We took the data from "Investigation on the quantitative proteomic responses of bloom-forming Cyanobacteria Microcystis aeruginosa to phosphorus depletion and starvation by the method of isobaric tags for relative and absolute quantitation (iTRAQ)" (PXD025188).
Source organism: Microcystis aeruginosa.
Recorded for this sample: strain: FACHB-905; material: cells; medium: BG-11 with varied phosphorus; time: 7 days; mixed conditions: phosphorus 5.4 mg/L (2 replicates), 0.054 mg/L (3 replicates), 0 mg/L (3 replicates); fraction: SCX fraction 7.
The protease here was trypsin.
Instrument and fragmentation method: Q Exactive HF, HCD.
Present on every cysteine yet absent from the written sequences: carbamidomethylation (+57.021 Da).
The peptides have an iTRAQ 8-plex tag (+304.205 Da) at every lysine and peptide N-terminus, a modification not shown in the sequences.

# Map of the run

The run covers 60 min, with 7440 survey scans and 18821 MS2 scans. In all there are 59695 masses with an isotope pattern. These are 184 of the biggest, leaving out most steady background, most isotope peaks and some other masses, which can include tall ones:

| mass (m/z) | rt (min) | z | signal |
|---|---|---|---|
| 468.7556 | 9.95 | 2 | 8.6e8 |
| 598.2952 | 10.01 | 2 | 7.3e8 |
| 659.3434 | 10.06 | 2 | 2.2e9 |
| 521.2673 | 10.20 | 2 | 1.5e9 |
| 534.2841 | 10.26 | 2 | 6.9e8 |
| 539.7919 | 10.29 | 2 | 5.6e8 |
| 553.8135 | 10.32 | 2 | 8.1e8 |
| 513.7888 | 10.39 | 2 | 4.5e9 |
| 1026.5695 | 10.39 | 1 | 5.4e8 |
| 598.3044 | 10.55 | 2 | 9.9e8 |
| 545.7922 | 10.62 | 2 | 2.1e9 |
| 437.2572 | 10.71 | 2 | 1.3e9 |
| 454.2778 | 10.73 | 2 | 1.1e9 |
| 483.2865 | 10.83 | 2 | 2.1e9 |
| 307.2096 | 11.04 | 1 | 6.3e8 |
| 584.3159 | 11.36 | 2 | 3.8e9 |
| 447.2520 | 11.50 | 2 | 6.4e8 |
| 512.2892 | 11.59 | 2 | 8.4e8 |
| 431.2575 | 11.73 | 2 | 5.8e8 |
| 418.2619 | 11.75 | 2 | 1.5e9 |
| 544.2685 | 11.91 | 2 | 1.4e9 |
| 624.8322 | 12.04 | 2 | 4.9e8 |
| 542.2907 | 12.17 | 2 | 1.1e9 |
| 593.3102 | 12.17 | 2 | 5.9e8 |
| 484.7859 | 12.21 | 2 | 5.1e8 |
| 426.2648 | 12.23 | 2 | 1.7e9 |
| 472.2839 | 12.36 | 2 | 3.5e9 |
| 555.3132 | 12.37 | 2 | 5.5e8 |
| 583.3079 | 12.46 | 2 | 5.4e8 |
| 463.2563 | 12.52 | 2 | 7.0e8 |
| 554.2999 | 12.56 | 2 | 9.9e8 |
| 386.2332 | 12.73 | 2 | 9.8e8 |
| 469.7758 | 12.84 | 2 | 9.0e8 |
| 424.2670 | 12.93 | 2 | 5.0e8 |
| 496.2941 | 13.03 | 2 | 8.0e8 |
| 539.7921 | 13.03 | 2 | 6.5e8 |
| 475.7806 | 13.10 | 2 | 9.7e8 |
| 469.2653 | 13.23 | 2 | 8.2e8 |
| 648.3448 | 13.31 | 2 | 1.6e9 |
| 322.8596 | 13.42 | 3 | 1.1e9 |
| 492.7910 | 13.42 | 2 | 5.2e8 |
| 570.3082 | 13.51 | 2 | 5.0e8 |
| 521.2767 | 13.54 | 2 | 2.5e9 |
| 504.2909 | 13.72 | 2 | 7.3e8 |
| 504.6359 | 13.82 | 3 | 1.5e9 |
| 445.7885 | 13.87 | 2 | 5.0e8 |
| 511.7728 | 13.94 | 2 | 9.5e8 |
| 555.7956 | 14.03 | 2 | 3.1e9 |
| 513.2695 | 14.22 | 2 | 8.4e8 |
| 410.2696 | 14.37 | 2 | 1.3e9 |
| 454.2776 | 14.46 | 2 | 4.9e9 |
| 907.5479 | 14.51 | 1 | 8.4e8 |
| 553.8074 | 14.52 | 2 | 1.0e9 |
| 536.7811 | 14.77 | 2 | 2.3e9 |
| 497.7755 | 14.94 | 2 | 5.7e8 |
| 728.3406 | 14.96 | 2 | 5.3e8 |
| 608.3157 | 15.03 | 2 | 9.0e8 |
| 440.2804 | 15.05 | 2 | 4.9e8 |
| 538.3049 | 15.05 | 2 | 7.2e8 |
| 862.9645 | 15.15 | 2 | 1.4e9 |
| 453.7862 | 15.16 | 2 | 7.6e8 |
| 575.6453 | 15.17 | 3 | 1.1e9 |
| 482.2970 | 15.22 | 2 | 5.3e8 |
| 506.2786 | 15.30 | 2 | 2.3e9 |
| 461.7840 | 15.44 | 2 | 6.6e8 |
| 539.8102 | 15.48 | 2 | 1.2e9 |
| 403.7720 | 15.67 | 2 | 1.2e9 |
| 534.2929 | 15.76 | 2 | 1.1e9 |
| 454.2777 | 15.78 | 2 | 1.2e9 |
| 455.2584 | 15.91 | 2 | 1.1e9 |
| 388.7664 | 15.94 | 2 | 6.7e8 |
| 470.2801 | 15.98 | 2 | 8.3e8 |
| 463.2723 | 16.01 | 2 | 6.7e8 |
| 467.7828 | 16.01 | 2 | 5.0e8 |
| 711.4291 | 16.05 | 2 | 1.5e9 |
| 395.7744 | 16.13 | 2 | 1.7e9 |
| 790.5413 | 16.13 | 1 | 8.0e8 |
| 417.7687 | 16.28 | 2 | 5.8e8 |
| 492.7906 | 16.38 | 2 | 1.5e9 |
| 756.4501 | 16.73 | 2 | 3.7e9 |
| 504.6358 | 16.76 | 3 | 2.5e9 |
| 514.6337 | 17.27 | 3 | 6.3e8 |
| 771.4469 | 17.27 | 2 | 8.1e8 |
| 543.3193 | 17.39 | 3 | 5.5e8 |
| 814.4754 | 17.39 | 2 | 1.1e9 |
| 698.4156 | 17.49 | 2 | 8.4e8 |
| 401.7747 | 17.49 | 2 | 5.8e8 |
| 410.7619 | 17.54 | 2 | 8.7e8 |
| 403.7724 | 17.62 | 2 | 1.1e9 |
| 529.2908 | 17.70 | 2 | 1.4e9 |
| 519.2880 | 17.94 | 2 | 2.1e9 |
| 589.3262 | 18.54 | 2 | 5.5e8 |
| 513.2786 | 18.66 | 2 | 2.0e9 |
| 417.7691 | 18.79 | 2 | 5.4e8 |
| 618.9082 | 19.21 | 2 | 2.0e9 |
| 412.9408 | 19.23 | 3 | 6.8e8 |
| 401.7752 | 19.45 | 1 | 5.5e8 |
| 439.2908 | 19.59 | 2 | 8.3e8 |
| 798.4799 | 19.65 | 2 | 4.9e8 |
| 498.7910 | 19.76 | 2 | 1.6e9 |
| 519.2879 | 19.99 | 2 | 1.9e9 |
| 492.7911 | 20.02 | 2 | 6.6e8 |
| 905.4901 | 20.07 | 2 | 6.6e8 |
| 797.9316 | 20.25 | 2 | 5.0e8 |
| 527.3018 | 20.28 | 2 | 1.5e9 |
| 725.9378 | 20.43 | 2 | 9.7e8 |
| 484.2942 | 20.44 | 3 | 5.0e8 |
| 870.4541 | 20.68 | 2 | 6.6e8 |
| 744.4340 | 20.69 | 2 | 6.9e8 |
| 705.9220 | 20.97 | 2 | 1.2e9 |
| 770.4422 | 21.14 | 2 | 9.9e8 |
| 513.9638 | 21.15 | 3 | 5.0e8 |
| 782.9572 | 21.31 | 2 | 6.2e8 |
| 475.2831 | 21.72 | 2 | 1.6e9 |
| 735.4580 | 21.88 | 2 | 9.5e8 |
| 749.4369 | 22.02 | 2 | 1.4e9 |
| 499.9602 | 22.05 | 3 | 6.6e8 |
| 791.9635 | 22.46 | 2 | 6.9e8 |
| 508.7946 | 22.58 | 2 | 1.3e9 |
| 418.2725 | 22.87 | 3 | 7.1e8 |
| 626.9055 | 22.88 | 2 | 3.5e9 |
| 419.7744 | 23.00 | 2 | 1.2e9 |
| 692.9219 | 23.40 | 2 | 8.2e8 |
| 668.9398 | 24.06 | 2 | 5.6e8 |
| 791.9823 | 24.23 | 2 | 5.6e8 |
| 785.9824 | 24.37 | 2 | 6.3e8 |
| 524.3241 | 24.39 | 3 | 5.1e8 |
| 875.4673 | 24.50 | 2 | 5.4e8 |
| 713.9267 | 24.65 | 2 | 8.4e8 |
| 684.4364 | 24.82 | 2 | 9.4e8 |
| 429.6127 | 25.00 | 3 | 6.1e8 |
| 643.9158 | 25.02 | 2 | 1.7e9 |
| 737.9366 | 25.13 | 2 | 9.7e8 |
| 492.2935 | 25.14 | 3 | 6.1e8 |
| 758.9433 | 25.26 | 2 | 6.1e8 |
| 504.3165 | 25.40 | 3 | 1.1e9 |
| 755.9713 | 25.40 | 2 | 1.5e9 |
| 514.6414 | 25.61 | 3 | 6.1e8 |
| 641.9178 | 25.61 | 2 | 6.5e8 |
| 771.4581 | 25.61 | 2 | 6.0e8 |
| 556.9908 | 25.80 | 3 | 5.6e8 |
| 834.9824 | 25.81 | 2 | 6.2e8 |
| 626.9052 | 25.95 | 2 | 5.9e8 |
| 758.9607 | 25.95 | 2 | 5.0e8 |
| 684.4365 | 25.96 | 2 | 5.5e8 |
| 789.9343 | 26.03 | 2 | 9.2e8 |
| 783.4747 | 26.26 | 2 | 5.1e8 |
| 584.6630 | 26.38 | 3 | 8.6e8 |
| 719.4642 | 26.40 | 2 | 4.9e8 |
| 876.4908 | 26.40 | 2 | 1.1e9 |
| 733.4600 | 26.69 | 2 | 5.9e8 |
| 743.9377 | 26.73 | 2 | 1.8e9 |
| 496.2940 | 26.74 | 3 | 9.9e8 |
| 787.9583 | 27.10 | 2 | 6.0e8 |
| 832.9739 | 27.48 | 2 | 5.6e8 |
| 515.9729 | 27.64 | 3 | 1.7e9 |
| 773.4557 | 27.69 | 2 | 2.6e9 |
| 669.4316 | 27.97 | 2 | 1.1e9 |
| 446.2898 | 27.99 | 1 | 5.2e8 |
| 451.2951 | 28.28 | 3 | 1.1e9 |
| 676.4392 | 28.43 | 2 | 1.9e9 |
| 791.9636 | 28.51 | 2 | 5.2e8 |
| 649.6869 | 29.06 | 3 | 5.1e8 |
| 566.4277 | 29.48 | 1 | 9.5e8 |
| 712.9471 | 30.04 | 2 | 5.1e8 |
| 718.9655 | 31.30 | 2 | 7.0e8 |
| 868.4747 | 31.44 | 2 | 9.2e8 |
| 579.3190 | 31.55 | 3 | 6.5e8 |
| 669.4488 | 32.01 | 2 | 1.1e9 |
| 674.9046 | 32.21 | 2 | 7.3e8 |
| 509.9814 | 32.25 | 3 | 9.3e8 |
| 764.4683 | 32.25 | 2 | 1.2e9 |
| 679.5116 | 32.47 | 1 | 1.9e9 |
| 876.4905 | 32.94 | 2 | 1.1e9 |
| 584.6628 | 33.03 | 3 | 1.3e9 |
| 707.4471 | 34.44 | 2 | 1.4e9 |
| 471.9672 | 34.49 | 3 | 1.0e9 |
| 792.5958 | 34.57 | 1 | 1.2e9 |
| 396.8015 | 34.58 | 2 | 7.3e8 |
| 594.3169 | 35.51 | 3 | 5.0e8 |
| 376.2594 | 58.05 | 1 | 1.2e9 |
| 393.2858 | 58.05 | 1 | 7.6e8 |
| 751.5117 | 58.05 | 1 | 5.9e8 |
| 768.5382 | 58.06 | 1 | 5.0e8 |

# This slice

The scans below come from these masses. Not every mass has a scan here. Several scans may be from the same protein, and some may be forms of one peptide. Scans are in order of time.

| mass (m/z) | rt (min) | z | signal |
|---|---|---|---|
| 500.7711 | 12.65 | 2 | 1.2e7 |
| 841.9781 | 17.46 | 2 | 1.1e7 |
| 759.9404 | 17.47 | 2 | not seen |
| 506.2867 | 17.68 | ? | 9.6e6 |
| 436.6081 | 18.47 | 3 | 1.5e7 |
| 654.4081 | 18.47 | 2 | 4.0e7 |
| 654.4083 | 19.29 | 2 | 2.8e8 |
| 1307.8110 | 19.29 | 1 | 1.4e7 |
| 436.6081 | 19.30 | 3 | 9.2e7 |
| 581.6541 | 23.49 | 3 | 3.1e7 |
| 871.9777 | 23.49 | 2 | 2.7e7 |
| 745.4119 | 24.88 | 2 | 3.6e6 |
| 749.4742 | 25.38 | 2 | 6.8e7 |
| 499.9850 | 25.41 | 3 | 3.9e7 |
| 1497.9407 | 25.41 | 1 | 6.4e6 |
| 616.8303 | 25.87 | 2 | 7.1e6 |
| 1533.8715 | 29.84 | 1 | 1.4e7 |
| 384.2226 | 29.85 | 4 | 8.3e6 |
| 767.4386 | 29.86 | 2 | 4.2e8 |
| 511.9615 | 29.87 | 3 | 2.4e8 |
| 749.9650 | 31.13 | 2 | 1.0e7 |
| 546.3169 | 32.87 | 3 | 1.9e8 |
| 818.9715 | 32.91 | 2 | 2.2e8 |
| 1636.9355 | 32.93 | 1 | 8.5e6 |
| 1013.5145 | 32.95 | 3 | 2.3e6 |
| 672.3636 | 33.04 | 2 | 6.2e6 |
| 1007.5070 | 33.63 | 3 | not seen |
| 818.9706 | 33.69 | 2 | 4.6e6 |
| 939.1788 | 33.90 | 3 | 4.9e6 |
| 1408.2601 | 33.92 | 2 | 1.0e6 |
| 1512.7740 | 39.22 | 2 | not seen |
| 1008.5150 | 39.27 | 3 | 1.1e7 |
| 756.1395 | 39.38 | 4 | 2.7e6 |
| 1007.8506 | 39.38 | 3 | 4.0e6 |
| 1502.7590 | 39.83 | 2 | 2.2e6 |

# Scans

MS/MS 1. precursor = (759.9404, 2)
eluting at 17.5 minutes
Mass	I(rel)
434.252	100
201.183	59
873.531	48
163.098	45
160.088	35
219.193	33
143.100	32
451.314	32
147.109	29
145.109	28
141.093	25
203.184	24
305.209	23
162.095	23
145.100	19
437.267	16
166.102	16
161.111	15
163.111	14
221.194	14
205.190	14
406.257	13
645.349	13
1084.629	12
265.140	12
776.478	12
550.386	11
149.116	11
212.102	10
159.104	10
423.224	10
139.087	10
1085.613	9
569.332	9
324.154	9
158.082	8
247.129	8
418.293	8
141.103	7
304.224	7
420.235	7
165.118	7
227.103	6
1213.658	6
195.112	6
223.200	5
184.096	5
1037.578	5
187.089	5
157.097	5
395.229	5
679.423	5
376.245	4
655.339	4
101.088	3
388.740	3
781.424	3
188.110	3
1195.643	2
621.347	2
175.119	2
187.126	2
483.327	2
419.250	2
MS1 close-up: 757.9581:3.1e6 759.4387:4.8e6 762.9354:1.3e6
Rank 1: EPNPPEVK picked at isotope +1 (confidence 99%)
Protein: Uncharacterized protein (MAE_54450, B0JGK1)
Assignments:
ion	m/z
b1	434.252
y5	873.531
y1	451.314
intact tag	305.209
y5²⁺	437.267
a1	406.257
b3	645.349
y7	1084.629
y4	776.478
y2	550.386
internal PPEV	423.224
internal PPE	324.154
y3	679.423
y4²⁺	388.740

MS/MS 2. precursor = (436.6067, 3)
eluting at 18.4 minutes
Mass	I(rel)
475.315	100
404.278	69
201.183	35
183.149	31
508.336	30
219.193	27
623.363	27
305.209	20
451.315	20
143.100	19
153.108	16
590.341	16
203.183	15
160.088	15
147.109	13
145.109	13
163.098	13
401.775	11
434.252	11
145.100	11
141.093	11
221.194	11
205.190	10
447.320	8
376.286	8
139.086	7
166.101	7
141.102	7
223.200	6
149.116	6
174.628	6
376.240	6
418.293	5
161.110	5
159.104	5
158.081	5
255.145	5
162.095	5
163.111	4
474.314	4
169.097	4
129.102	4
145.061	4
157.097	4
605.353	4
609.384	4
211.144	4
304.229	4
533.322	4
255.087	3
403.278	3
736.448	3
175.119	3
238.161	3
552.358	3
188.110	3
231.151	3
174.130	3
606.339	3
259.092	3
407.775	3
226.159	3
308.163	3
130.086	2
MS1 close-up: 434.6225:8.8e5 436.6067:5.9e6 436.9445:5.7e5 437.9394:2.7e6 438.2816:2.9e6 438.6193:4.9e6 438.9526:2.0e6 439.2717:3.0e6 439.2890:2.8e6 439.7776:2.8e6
Rank 1: VAPIDGK (confidence 99%)
Protein: SnoaL-like domain-containing protein (MAE_07350, B0JQ98)
Assignments:
ion	m/z
b2	475.315
b1	404.278
y2	508.336
y3	623.363
intact tag	305.209
y1	451.315
a2	447.320
a1	376.286
y3-H2O	605.353
y4	736.448
y3-NH3	606.339
y1²⁺	226.159

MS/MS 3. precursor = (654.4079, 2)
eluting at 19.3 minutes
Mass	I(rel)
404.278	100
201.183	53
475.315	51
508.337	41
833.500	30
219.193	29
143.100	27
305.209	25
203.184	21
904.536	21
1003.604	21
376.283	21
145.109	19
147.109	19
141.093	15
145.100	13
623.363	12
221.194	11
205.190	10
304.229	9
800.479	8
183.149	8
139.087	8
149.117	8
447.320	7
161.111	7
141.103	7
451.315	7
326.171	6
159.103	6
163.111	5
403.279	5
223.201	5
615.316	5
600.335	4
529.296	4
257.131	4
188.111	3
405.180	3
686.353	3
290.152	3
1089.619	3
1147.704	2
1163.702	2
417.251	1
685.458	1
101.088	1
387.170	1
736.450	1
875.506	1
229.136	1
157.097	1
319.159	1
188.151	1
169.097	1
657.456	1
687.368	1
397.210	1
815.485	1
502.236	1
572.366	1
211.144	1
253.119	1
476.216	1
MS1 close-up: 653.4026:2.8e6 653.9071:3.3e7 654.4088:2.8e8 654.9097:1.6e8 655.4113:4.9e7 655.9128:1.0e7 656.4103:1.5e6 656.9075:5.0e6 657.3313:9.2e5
Same neutral mass as scan 2, in a different charge state. Recurring here: that scan's b1, b2, y1, y2, y3 and y4.
Rank 1: VAPIDGK (confidence 99%)
Protein: SnoaL-like domain-containing protein (MAE_07350, B0JQ98)
Assignments:
ion	m/z
b1	404.278
b2	475.315
y2	508.337
y5	833.500
intact tag	305.209
y6	904.536
a1	376.283
y3	623.363
b5	800.479
internal PI-CO	183.149
a2	447.320
internal AP-CO	141.103
y1	451.315
internal PID	326.171
y5²⁺	417.251
b4	685.458
y4	736.450
internal AP	169.097
a4	657.456
y5-H2O	815.485
b3	572.366
internal PI	211.144

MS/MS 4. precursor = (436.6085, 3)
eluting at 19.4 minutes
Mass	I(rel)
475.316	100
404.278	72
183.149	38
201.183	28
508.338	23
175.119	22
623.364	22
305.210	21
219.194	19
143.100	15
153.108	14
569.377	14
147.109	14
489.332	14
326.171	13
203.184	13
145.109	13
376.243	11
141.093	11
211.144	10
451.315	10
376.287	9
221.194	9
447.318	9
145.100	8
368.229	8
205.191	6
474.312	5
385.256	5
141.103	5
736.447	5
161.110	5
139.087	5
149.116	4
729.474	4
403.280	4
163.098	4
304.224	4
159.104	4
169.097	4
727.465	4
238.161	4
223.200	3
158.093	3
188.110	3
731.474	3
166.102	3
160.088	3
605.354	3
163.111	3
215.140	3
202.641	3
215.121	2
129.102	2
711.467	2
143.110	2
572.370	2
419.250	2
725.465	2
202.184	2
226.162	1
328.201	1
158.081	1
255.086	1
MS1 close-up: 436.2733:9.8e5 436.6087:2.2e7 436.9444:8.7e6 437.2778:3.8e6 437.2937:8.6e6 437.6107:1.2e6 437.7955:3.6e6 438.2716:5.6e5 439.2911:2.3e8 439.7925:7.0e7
Same neutral mass as scan 3, at another charge and at about the same time. Recurring here: scan 3's b1, b2, b3, y1, y2, y3 and y4.
Rank 1: VAPIDGK (confidence 98%)
Protein: SnoaL-like domain-containing protein (MAE_07350, B0JQ98)
Assignments:
ion	m/z
b2	475.316
b1	404.278
y2	508.338
y3	623.364
intact tag	305.210
internal PID	326.171
y1	451.315
a1	376.287
a2	447.318
y4	736.447
y3-H2O	605.354
b3	572.370
y1²⁺	226.162

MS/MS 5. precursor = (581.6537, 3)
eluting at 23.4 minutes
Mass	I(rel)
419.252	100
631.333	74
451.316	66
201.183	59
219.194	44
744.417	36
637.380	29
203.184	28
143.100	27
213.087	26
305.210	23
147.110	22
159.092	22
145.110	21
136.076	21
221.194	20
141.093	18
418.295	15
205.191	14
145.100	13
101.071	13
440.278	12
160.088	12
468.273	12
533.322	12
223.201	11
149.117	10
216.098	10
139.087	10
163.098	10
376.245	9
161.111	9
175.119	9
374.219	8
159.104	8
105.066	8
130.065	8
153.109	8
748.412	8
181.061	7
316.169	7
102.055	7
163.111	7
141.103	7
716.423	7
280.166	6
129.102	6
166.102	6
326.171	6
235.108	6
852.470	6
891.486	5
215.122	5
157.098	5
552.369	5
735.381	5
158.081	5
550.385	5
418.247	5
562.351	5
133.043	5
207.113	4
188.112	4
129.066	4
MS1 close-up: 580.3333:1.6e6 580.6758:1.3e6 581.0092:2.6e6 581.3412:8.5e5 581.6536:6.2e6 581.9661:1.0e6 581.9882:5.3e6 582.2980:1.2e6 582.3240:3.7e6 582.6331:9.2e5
Rank 1: NPDLFSQGEK (confidence 99%)
Protein: Hydrophobic amino acid uptake ABC-transporter (MAE_28730, B0JJQ3)
Assignments:
ion	m/z
b1	419.252
b3	631.333
y1	451.316
b4	744.417
y3	637.380
intact tag	305.210
immonium Q	101.071
y4-H2O²⁺	374.219
y4-NH3	748.412
immonium E	102.055
a4	716.423
internal PDL	326.171
y5	852.470
b5	891.486
y2-H2O	562.351

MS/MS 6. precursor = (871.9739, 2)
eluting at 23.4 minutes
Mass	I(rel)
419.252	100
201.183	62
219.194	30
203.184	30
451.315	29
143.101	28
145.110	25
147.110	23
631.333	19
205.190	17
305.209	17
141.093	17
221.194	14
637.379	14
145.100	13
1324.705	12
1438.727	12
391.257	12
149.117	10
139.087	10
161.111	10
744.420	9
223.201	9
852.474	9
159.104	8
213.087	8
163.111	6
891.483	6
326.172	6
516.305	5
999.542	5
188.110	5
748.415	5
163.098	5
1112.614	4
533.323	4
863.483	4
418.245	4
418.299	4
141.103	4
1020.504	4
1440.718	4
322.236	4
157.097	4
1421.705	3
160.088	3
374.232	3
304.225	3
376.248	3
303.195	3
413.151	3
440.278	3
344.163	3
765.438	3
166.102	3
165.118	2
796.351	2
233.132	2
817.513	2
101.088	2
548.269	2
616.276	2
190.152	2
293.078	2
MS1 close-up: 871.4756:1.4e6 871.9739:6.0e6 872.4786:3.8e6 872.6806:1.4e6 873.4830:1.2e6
Same neutral mass as scan 5, in a different charge state and at about the same time. Shared peaks include scan 5's b1, b3, b4, b5, y1, y3 and y5.
Rank 1: NPDLFSQGEK (confidence 99%)
Protein: Hydrophobic amino acid uptake ABC-transporter (MAE_28730, B0JJQ3)
Assignments:
ion	m/z
b1	419.252
y1	451.315
b3	631.333
intact tag	305.209
y3	637.379
y9	1324.705
a1	391.257
b4	744.420
y5	852.474
b5	891.483
internal PDL	326.172
b2	516.305
y6	999.542
y4-NH3	748.415
y7	1112.614
y4	765.438

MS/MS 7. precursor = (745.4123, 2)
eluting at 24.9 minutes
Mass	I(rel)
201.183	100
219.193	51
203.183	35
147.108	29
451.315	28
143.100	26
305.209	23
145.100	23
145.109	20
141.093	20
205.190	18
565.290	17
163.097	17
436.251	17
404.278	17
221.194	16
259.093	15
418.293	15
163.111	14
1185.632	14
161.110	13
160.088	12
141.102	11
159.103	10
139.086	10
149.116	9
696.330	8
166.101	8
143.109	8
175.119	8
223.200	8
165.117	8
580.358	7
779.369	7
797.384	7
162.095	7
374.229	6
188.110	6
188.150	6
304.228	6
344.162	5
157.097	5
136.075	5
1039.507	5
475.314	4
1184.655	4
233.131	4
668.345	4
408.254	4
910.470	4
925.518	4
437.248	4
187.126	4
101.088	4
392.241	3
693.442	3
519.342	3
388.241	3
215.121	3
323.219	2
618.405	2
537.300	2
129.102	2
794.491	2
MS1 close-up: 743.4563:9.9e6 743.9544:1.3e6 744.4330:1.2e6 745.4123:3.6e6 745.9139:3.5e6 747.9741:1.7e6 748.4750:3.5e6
Rank 1: MEMTIEK (confidence 99%)
Protein: RNA polymerase sigma factor SigA (sigA, B0JGK3)
Assignments:
ion	m/z
y1	451.315
intact tag	305.209
b2	565.290
b1	436.251
b3	696.330
y2	580.358
b4-H2O	779.369
b4	797.384
b6	1039.507
a3	668.345
a1	408.254
b5	910.470
y5	925.518
y3	693.442
a2	537.300
y4	794.491

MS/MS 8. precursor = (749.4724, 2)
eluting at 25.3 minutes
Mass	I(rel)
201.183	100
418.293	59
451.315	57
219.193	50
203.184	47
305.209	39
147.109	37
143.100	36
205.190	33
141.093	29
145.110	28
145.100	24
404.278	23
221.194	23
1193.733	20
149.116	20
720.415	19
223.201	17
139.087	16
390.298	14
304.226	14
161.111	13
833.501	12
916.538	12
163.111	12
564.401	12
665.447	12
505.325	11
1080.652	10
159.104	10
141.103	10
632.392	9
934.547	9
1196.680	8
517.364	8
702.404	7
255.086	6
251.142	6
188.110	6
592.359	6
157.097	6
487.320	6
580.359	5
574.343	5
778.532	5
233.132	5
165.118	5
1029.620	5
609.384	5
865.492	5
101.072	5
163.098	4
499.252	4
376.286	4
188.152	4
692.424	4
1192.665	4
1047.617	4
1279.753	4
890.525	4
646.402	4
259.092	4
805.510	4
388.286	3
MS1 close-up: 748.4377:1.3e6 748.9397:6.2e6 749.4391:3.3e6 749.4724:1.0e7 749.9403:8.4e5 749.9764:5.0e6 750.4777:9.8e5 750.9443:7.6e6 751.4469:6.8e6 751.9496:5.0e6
Rank 1: ISSQLTIK (confidence 99%)
Protein: SnoaL-like domain-containing protein (MAE_07350, B0JQ98)
Assignments:
ion	m/z
b1	418.293
y1	451.315
intact tag	305.209
b4	720.415
a1	390.298
b5	833.501
b6-H2O	916.538
y2	564.401
y3	665.447
b2	505.325
y7	1080.652
b6	934.547
b4-H2O	702.404
b3	592.359
b2-H2O	487.320
b3-H2O	574.343
y4	778.532
b7-H2O	1029.620
immonium Q	101.072
a4	692.424
a5	805.510

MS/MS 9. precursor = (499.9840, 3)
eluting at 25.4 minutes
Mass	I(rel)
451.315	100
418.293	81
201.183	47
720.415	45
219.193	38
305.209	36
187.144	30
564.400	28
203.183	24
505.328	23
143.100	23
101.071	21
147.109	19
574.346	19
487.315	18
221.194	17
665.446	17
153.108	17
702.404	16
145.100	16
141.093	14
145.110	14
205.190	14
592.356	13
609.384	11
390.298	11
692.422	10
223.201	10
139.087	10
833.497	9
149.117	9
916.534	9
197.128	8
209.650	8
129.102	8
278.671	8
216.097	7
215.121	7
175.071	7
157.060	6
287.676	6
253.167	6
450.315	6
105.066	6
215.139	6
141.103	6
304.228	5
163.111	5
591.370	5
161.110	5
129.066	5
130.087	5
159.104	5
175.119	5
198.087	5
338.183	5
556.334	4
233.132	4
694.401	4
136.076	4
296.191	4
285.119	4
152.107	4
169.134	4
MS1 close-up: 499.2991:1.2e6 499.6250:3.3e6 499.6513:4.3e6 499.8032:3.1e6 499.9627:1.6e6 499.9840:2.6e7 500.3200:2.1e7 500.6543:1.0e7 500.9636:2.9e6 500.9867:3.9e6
Same neutral mass as scan 8, at another charge and at about the same time. Shared peaks include that scan's b1, b2, b3, b4, b5, y1, y2 and y3.
Rank 1: ISSQLTIK (confidence 99%)
Protein: SnoaL-like domain-containing protein (MAE_07350, B0JQ98)
Assignments:
ion	m/z
y1	451.315
b1	418.293
b4	720.415
intact tag	305.209
internal LT-CO	187.144
y2	564.400
b2	505.328
immonium Q	101.071
b3-H2O	574.346
b2-H2O	487.315
y3	665.446
b4-H2O	702.404
b3	592.356
a1	390.298
a4	692.422
b5	833.497
b6-H2O	916.534
internal LT-H2O	197.128
internal SQ	216.097
internal SS	175.071
internal SS-H2O	157.060
internal LT	215.139
internal SQ-H2O	198.087

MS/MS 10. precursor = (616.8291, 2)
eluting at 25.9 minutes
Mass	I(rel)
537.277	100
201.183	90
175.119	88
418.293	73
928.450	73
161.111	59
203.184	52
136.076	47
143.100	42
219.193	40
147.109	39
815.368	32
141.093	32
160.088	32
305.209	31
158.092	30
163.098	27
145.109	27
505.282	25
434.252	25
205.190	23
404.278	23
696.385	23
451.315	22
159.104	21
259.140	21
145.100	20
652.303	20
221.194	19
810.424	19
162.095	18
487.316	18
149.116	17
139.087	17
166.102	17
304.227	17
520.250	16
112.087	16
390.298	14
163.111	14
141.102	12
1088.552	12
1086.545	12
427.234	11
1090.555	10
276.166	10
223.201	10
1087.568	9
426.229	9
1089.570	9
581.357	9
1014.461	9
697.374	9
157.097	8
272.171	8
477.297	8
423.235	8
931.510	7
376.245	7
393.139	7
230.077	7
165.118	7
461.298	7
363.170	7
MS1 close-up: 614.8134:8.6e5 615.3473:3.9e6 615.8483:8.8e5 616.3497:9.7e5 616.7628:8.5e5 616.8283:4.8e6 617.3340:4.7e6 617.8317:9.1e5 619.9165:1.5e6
Rank 1: LYDNFTR (confidence 99%)
Protein: Iron transport system substrate-binding protein (MAE_56680, B0JHS8)
Assignments:
ion	m/z
y4	537.277
y1	175.119
b1	418.293
immonium Y	136.076
y6	815.368
y1-NH3	158.092
b3	696.385
y2-NH3	259.140
y5	652.303
b4	810.424
y4-NH3	520.250
immonium R-NH3	112.087
a1	390.298
y2	276.166
b2	581.357
y3	423.235
internal YDN	393.139

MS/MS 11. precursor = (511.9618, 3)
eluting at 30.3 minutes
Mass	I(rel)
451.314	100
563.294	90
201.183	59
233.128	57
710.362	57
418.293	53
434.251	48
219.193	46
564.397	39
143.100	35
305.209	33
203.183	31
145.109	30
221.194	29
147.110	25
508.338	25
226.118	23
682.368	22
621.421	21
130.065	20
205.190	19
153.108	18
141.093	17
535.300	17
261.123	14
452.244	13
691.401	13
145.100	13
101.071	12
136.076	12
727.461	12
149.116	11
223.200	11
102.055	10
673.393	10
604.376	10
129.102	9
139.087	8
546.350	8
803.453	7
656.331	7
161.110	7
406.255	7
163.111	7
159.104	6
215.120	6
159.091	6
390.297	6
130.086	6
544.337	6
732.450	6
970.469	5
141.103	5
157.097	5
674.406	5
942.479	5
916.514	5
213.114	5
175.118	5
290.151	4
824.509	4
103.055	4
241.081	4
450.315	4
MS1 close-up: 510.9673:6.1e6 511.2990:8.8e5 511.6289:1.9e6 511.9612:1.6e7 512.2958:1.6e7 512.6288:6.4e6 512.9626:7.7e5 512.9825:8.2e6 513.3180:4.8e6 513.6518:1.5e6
Rank 1: EEFPYLK (confidence 99%)
Protein: Probable phosphoketolase (MAE_34870, B0JMM4)
Assignments:
ion	m/z
y1	451.314
b2	563.294
b3	710.362
b1	434.251
y2	564.397
intact tag	305.209
a3	682.368
a2	535.300
immonium Y	136.076
y3	727.461
immonium E	102.055
a1	406.255
b5	970.469
a5	942.479
y4	824.509

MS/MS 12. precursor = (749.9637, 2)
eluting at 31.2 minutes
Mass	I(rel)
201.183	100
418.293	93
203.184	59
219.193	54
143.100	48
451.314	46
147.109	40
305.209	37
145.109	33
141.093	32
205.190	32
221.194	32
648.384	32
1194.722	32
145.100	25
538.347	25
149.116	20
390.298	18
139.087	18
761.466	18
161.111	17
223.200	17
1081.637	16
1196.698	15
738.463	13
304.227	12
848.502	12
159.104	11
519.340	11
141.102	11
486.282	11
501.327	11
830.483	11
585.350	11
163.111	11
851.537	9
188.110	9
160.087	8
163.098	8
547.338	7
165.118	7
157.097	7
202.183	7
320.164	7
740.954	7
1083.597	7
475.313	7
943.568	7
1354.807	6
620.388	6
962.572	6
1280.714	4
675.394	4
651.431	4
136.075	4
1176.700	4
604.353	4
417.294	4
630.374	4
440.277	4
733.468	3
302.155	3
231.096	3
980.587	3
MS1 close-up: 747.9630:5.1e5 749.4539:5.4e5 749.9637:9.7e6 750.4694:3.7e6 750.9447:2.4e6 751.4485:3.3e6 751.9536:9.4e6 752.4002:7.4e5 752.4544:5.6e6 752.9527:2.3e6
Rank 1: LTELSLSK (confidence 99%)
Protein: CRISPR-associated protein Csc1 (MAE_30720, B0JKV5)
Assignments:
ion	m/z
b1	418.293
y1	451.314
intact tag	305.209
b3	648.384
y2	538.347
a1	390.298
b4	761.466
y7	1081.637
y4	738.463
b5	848.502
b2	519.340
b2-H2O	501.327
b5-H2O	830.483
y5	851.537
prec-H2O²⁺	740.954
b6-H2O	943.568
a3	620.388
y6-H2O	962.572
y3	651.431
b3-H2O	630.374
a4	733.468
y6	980.587

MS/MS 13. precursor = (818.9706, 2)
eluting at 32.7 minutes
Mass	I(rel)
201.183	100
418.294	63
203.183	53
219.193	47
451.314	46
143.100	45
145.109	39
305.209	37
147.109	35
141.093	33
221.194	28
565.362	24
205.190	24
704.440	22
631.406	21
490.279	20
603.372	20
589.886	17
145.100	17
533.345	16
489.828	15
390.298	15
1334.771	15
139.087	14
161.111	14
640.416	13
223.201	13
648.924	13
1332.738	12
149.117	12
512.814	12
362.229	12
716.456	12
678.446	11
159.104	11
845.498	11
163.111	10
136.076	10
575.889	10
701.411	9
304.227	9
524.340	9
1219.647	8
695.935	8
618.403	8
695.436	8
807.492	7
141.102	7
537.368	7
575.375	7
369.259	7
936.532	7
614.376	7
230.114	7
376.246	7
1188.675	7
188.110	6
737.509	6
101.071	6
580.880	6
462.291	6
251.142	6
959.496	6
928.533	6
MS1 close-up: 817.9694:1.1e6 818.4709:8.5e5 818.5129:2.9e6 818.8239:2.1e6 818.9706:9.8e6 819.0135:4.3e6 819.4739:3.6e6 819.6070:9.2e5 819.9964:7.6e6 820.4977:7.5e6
Rank 1: IFLEESYK (confidence 99%)
Protein: SnoaL-like domain-containing protein (MAE_07350, B0JQ98)
Assignments:
ion	m/z
b1	418.294
y1	451.314
intact tag	305.209
b2	565.362
a1	390.298
b3	678.446
immonium Y	136.076
y3	701.411
y7	1219.647
b4	807.492
a2	537.368
b5	936.532
y2	614.376
y5	959.496

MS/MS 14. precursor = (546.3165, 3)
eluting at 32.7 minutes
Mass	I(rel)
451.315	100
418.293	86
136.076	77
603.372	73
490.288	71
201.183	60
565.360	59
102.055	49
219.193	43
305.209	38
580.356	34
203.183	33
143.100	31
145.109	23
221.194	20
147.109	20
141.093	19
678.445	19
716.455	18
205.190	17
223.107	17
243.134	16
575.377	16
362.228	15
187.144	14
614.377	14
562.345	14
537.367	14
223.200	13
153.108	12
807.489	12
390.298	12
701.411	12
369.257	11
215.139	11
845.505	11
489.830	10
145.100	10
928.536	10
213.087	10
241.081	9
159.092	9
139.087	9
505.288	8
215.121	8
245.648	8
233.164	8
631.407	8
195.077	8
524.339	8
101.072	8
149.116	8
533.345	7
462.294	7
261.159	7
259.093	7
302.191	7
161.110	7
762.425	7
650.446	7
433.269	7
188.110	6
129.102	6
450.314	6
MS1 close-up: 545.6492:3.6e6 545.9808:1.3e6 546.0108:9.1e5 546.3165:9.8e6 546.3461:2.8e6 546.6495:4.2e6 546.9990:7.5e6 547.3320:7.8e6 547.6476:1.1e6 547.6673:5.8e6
Same neutral mass as scan 13, in a different charge state and at about the same time. Shared peaks include that scan's b1, b2, b3, b4, y1, y2 and y3.
Rank 1: IFLEESYK (confidence 99%)
Protein: SnoaL-like domain-containing protein (MAE_07350, B0JQ98)
Assignments:
ion	m/z
y1	451.315
b1	418.293
immonium Y	136.076
b2	565.360
immonium E	102.055
intact tag	305.209
b3	678.445
y2	614.377
a2	537.367
b4	807.489
a1	390.298
y3	701.411
a3	650.446

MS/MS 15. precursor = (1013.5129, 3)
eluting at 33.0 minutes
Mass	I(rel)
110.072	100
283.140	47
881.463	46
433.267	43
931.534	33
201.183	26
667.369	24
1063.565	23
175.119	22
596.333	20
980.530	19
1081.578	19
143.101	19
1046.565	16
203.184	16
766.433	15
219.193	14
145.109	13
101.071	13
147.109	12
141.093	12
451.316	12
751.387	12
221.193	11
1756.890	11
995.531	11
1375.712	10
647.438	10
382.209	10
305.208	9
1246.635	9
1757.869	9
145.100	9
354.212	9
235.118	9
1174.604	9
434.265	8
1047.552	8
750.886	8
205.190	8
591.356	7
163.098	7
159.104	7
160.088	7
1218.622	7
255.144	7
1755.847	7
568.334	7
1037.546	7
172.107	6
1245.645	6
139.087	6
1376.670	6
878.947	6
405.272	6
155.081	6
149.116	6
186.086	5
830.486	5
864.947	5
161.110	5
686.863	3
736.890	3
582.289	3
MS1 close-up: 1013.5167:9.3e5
Rank 1: QYAVDVTHPGQVEAENTGVM[+15.9949]GVFLR picked at isotope +1 (confidence 80%) or QYAVDVTHPGQVEAEN[+0.9840]TGVM[+15.9949]GVFLR (confidence 10%)
A deamidated peptide is hard to tell from a heavier isotope of the unmodified one.
Protein: Probable phosphoketolase (MAE_34870, B0JMM4)
Assignments (best match):
ion	m/z
immonium H	110.072
internal PGQ	283.140
b5	881.463
b1	433.267
y9-CH4SO	931.534
b3	667.369
b7-H2O	1063.565
y1	175.119
b2	596.333
b6	980.530
b7	1081.578
b4	766.433
immonium Q	101.071
b11²⁺ iso1	751.387
y9	995.531
internal PGQV	382.209
internal HP	235.118
b11²⁺	750.886
y5	591.356
b8	1218.622
a2	568.334
a1	405.272
internal PG	155.081
internal GQ	186.086
y8-CH4SO	830.486
b13²⁺	864.947
b10²⁺	686.863
internal PGQVEA	582.289

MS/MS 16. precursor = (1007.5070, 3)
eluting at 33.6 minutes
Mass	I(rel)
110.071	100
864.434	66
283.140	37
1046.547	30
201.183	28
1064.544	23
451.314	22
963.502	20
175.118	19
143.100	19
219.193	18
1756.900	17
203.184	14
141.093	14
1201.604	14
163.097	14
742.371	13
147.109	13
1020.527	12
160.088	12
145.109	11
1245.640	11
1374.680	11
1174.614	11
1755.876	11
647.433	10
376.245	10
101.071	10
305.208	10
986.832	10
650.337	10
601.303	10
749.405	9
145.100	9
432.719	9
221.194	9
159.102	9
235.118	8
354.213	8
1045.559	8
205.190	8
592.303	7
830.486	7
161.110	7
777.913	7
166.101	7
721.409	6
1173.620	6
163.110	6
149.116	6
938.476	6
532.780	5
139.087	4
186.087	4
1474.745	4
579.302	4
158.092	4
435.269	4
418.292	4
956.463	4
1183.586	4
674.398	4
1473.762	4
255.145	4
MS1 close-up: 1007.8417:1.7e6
Rank 1: Q[-17.0265]YAVDVTHPGQVEAENTGVM[+15.9949]GVFLR (confidence 40%)
Protein: Probable phosphoketolase (MAE_34870, B0JMM4), if the peptide is right
Assignments:
ion	m/z
immonium H	110.071
b5	864.434
b7-H2O	1046.547
b7	1064.544
b6	963.502
y1	175.118
b8	1201.604
b11²⁺	742.371
y12-CH4SO	1245.640
y13-CH4SO	1374.680
y11-CH4SO	1174.614
y17-CH4SO	1755.876
immonium Q	101.071
intact tag	305.208
b3	650.337
b8²⁺	601.303
b4	749.405
internal HP	235.118
b8-H2O²⁺	592.303
y8-CH4SO	830.486
a4	721.409
internal GQ	186.087
b2	579.302
y1-NH3	158.092
y3	435.269
b15²⁺	956.463
b8-H2O	1183.586
y14-CH4SO	1473.762

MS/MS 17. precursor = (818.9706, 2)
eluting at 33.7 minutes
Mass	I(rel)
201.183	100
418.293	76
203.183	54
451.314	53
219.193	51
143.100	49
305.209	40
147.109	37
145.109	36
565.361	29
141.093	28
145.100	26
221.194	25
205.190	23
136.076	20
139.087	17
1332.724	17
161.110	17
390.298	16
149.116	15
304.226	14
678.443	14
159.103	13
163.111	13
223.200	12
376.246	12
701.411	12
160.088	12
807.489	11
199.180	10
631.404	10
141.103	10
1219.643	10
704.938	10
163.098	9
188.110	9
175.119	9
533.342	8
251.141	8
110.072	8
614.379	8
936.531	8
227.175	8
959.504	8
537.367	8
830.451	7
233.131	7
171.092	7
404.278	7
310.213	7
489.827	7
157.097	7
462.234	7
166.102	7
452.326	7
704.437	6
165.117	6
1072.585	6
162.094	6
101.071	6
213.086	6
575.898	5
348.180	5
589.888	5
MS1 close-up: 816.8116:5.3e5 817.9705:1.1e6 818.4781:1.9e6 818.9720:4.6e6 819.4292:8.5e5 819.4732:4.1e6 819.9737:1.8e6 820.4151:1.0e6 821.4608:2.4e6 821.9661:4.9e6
The same precursor as scan 13. Recurring here: that scan's b3, b4, b5, y1, y2, y3, y5 and y7.
Rank 1: IFLEESYK (confidence 99%)
Protein: SnoaL-like domain-containing protein (MAE_07350, B0JQ98)
Assignments:
ion	m/z
b1	418.293
y1	451.314
intact tag	305.209
b2	565.361
immonium Y	136.076
a1	390.298
b3	678.443
y3	701.411
b4	807.489
y7	1219.643
y2	614.379
b5	936.531
y5	959.504
a2	537.367
y4	830.451
y6	1072.585

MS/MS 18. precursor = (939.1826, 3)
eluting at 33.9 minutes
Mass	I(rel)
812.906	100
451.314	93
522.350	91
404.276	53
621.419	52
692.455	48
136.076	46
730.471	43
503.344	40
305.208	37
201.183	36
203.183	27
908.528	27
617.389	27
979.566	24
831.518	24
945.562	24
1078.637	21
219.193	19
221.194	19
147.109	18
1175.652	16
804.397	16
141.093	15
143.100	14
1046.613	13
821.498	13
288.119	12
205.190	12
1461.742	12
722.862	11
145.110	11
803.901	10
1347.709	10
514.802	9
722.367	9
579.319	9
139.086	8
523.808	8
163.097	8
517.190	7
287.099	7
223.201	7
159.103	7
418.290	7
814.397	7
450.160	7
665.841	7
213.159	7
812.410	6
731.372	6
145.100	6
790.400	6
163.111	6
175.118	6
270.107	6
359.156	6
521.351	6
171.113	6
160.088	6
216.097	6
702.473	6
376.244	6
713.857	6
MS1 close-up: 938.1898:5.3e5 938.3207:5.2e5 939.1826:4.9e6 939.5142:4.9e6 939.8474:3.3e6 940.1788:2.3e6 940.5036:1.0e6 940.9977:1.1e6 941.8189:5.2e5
Rank 1: VVNITNTEGDNYIVASEAVAK (confidence 99%)
Protein: SnoaL-like domain-containing protein (MAE_07350, B0JQ98)
Assignments:
ion	m/z
y1	451.314
y2	522.350
b1	404.276
y3	621.419
y4	692.455
immonium Y	136.076
b4	730.471
b2	503.344
intact tag	305.208
y6	908.528
b3	617.389
y7	979.566
b5	831.518
b6	945.562
y8	1078.637
b8	1175.652
b7	1046.613
y5	821.498
internal TEG	288.119
b11	1461.742
b10	1347.709
internal GDN	287.099
internal GDNY	450.160
internal IV	213.159
internal TEG-H2O	270.107
internal ASEA	359.156
internal VA	171.113
internal TN	216.097
a4	702.473

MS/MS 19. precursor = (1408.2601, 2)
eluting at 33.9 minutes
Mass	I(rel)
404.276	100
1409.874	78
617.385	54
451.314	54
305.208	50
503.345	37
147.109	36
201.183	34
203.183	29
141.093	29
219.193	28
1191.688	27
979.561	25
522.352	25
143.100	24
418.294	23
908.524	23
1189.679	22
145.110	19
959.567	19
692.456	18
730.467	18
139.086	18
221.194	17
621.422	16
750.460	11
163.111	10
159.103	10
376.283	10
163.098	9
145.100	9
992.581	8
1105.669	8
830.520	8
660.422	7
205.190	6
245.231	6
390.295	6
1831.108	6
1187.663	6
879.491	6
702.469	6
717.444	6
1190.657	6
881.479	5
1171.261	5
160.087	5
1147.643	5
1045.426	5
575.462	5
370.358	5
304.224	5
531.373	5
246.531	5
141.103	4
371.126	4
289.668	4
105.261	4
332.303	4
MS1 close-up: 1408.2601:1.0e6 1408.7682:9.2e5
The same neutral mass as scan 18, in a different charge state and at about the same time. The peaks in common include scan 18's b3, b4, y1, y2, y3, y4, y6 and y7.
Rank 1: VVNITNTEGDNYIVASEAVAK (confidence 99%)
Protein: SnoaL-like domain-containing protein (MAE_07350, B0JQ98)
Assignments:
ion	m/z
b1	404.276
b3	617.385
y1	451.314
intact tag	305.208
b2	503.345
y7	979.561
y2	522.352
y6	908.524
y4	692.456
b4	730.467
y3	621.422
a1	376.283
a4	702.469

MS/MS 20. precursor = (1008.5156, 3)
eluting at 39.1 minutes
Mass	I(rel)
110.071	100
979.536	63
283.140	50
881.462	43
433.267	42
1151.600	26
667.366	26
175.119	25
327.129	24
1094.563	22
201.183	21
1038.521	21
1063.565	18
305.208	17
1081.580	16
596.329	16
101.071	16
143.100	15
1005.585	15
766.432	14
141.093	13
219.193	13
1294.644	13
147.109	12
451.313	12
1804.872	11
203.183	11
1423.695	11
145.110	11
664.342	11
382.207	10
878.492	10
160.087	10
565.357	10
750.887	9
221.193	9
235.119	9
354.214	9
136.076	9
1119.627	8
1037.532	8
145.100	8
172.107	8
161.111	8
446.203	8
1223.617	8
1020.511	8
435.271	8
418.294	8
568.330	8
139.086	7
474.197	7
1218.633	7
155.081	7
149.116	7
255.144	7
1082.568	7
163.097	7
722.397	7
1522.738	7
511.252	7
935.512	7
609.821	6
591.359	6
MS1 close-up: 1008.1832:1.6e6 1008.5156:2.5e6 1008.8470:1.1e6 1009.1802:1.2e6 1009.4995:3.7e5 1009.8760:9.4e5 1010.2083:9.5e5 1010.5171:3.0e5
Rank 1: QYAVDVTHPGQVEAEN[+0.9840]TGVMGVFLR picked at isotope +1 (confidence 90%)
Protein: Probable phosphoketolase (MAE_34870, B0JMM4)
Assignments:
ion	m/z
immonium H	110.071
y9	979.536
internal PGQ	283.140
b5	881.462
b1	433.267
b3	667.366
y1	175.119
y10	1094.563
b7-H2O	1063.565
b7	1081.580
b2	596.329
immonium Q	101.071
b4	766.432
y12	1294.644
y17	1804.872
y13	1423.695
internal PGQV	382.207
y8	878.492
b11²⁺	750.887
internal HP	235.119
immonium Y	136.076
y11	1223.617
y3	435.271
a2	568.330
b8	1218.633
internal PG	155.081
y6	722.397
y14	1522.738
internal PGQVE	511.252
b8²⁺	609.821
y5	591.359

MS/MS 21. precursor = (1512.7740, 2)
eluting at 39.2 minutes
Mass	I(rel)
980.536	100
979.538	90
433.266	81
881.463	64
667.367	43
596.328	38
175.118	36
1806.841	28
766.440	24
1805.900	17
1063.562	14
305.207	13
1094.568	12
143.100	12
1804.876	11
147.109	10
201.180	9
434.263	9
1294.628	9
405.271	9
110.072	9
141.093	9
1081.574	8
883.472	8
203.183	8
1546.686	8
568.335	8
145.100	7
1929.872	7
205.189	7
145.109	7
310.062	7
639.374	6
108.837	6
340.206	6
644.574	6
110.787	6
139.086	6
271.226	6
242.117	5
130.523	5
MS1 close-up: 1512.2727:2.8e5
Rank 1: QYAVDVTHPGQVEAEN[+0.9840]TGVMGVFLR picked at isotope +2 (confidence 90%)
Protein: Probable phosphoketolase (MAE_34870, B0JMM4)
Assignments:
ion	m/z
b6	980.536
y9	979.538
b1	433.266
b5	881.463
b3	667.367
b2	596.328
y1	175.118
b4	766.440
b7-H2O	1063.562
y10	1094.568
y17	1804.876
y12	1294.628
a1	405.271
immonium H	110.072
b7	1081.574
a2	568.335
a3	639.374

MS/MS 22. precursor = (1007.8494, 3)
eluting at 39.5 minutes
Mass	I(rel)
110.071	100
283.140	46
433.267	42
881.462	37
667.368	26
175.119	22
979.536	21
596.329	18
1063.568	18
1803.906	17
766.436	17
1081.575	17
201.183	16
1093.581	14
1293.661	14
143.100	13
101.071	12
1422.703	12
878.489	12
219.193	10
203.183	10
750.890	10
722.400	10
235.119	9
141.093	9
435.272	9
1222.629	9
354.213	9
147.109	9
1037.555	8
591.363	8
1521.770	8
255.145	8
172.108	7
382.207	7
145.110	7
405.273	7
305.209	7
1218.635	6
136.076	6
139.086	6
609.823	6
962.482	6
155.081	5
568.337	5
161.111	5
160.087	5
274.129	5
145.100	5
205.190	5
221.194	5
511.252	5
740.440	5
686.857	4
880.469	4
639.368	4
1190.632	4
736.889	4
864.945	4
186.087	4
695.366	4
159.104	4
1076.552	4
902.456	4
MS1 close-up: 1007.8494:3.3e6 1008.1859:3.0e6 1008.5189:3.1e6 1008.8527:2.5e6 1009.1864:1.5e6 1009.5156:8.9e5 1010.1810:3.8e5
Rank 1: QYAVDVTHPGQVEAENTGVMGVFLR (confidence 99%)
Protein: Probable phosphoketolase (MAE_34870, B0JMM4)
Assignments:
ion	m/z
immonium H	110.071
internal PGQ	283.140
b1	433.267
b5	881.462
b3	667.368
y1	175.119
y9	979.536
b2	596.329
b7-H2O	1063.568
y17	1803.906
b4	766.436
b7	1081.575
y10	1093.581
y12	1293.661
immonium Q	101.071
y13	1422.703
y8	878.489
b11²⁺	750.890
y6	722.400
internal HP	235.119
y3	435.272
y11	1222.629
y5	591.363
y14	1521.770
internal PGQV	382.207
a1	405.273
b8	1218.635
immonium Y	136.076
b8²⁺	609.823
y18-NH3²⁺	962.482
internal PG	155.081
a2	568.337
internal PGQVE	511.252
b10²⁺	686.857
a3	639.368
b13²⁺	864.945
internal GQ	186.087
y10-NH3	1076.552
y17²⁺	902.456

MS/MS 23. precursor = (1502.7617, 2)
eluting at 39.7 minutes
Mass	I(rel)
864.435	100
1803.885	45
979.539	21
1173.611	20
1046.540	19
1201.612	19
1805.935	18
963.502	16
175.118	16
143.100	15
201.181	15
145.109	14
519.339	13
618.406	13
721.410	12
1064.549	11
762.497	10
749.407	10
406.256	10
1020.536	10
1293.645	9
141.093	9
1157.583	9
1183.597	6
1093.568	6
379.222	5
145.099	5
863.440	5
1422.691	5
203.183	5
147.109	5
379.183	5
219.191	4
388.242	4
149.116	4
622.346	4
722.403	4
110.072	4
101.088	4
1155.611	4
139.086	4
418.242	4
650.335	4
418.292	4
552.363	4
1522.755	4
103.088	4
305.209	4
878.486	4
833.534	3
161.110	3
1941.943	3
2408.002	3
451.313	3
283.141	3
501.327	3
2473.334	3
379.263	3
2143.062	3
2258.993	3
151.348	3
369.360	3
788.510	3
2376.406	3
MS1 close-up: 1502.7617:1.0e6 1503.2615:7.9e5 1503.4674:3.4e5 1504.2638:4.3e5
Against scan 22, this peptide measures about 17.02 Da lighter. Recurring here: scan 22's y1, y6, y8, y9, y10, y12, y13 and y17. Shifted by that mass: that scan's b3 to 650.335, b4 to 749.407, b5 to 864.435, b7 to 1064.549, b8 to 1201.612.
Rank 1: Q[-17.0265]YAVDVTHPGQVEAENTGVMGVFLR (confidence 70%)
Protein: Probable phosphoketolase (MAE_34870, B0JMM4), if the peptide is right
Assignments:
ion	m/z
b5	864.435
y17	1803.885
y9	979.539
a8	1173.611
b7-H2O	1046.540
b8	1201.612
b6	963.502
y1	175.118
a4	721.410
b7	1064.549
b4	749.407
y12	1293.645
b8-H2O	1183.597
y10	1093.568
y13	1422.691
a1	388.242
a3	622.346
y6	722.403
immonium H	110.072
y3-NH3	418.242
b3	650.335
intact tag	305.209
y8	878.486

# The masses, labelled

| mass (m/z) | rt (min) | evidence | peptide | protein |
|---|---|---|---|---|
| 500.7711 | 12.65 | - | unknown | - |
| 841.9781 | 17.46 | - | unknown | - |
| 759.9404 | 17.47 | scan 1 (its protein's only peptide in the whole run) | EPNPPEVK picked at isotope +1 | Uncharacterized protein (B0JGK1) (rests on one peptide) |
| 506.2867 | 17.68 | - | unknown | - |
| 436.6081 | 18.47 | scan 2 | VAPIDGK | SnoaL-like domain-containing protein (B0JQ98) |
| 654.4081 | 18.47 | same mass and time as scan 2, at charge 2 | VAPIDGK | SnoaL-like domain-containing protein (B0JQ98) |
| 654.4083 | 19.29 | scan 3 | VAPIDGK | SnoaL-like domain-containing protein (B0JQ98) |
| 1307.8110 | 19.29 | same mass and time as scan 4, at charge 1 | VAPIDGK | SnoaL-like domain-containing protein (B0JQ98) |
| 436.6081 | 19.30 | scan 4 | VAPIDGK | SnoaL-like domain-containing protein (B0JQ98) |
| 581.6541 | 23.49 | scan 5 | NPDLFSQGEK | Hydrophobic amino acid uptake ABC-transporter (B0JJQ3) |
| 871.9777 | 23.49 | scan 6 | NPDLFSQGEK | Hydrophobic amino acid uptake ABC-transporter (B0JJQ3) |
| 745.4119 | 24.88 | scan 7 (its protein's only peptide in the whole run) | MEMTIEK | sigA (rests on one peptide) |
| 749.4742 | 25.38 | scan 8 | ISSQLTIK | SnoaL-like domain-containing protein (B0JQ98) |
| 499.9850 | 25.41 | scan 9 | ISSQLTIK | SnoaL-like domain-containing protein (B0JQ98) |
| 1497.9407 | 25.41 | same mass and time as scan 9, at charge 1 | ISSQLTIK | SnoaL-like domain-containing protein (B0JQ98) |
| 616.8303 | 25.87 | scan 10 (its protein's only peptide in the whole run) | LYDNFTR | Iron transport system substrate-binding protein (B0JHS8) (rests on one peptide) |
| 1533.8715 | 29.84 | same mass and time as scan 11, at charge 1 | EEFPYLK | Probable phosphoketolase (B0JMM4) |
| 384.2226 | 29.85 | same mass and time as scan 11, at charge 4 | EEFPYLK | Probable phosphoketolase (B0JMM4) |
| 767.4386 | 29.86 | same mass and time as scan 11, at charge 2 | EEFPYLK | Probable phosphoketolase (B0JMM4) |
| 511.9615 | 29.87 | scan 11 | EEFPYLK | Probable phosphoketolase (B0JMM4) |
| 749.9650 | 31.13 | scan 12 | LTELSLSK | CRISPR-associated protein Csc1 (B0JKV5) |
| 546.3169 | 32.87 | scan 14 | IFLEESYK | SnoaL-like domain-containing protein (B0JQ98) |
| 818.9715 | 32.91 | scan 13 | IFLEESYK | SnoaL-like domain-containing protein (B0JQ98) |
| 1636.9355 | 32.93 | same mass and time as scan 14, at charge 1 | IFLEESYK | SnoaL-like domain-containing protein (B0JQ98) |
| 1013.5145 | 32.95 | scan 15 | QYAVDVTHPGQVEAENTGVM[+15.9949]GVFLR picked at isotope +1 (uncertain) | Probable phosphoketolase (B0JMM4) |
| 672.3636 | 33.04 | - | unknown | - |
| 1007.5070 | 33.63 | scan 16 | Q[-17.0265]YAVDVTHPGQVEAENTGVM[+15.9949]GVFLR (only a guess) | Probable phosphoketolase (B0JMM4), if the peptide is right |
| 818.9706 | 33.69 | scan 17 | IFLEESYK | SnoaL-like domain-containing protein (B0JQ98) |
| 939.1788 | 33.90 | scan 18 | VVNITNTEGDNYIVASEAVAK | SnoaL-like domain-containing protein (B0JQ98) |
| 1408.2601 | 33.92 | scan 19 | VVNITNTEGDNYIVASEAVAK | SnoaL-like domain-containing protein (B0JQ98) |
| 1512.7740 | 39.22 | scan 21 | QYAVDVTHPGQVEAEN[+0.9840]TGVMGVFLR picked at isotope +2 | Probable phosphoketolase (B0JMM4) |
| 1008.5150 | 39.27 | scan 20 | QYAVDVTHPGQVEAEN[+0.9840]TGVMGVFLR picked at isotope +1 | Probable phosphoketolase (B0JMM4) |
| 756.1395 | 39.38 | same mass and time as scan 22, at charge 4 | QYAVDVTHPGQVEAENTGVMGVFLR | Probable phosphoketolase (B0JMM4) |
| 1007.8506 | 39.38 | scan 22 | QYAVDVTHPGQVEAENTGVMGVFLR | Probable phosphoketolase (B0JMM4) |
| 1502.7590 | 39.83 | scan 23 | Q[-17.0265]YAVDVTHPGQVEAENTGVMGVFLR (uncertain) | Probable phosphoketolase (B0JMM4), if the peptide is right |

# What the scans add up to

- Scans 2, 3, 4, 8, 9, 13, 14, 17, 18 and 19: 4 peptides of SnoaL-like domain-containing protein (MAE_07350, B0JQ98). These scans cover residues 25-32, 50-57 and 87-114 of its 132 residues.
- Scans 11, 15, 20, 21 and 22: 2 peptides of Probable phosphoketolase (MAE_34870, B0JMM4). These scans cover residues 392-416 and 661-667 of its 806 residues. Scans 16 and 23 may belong here too.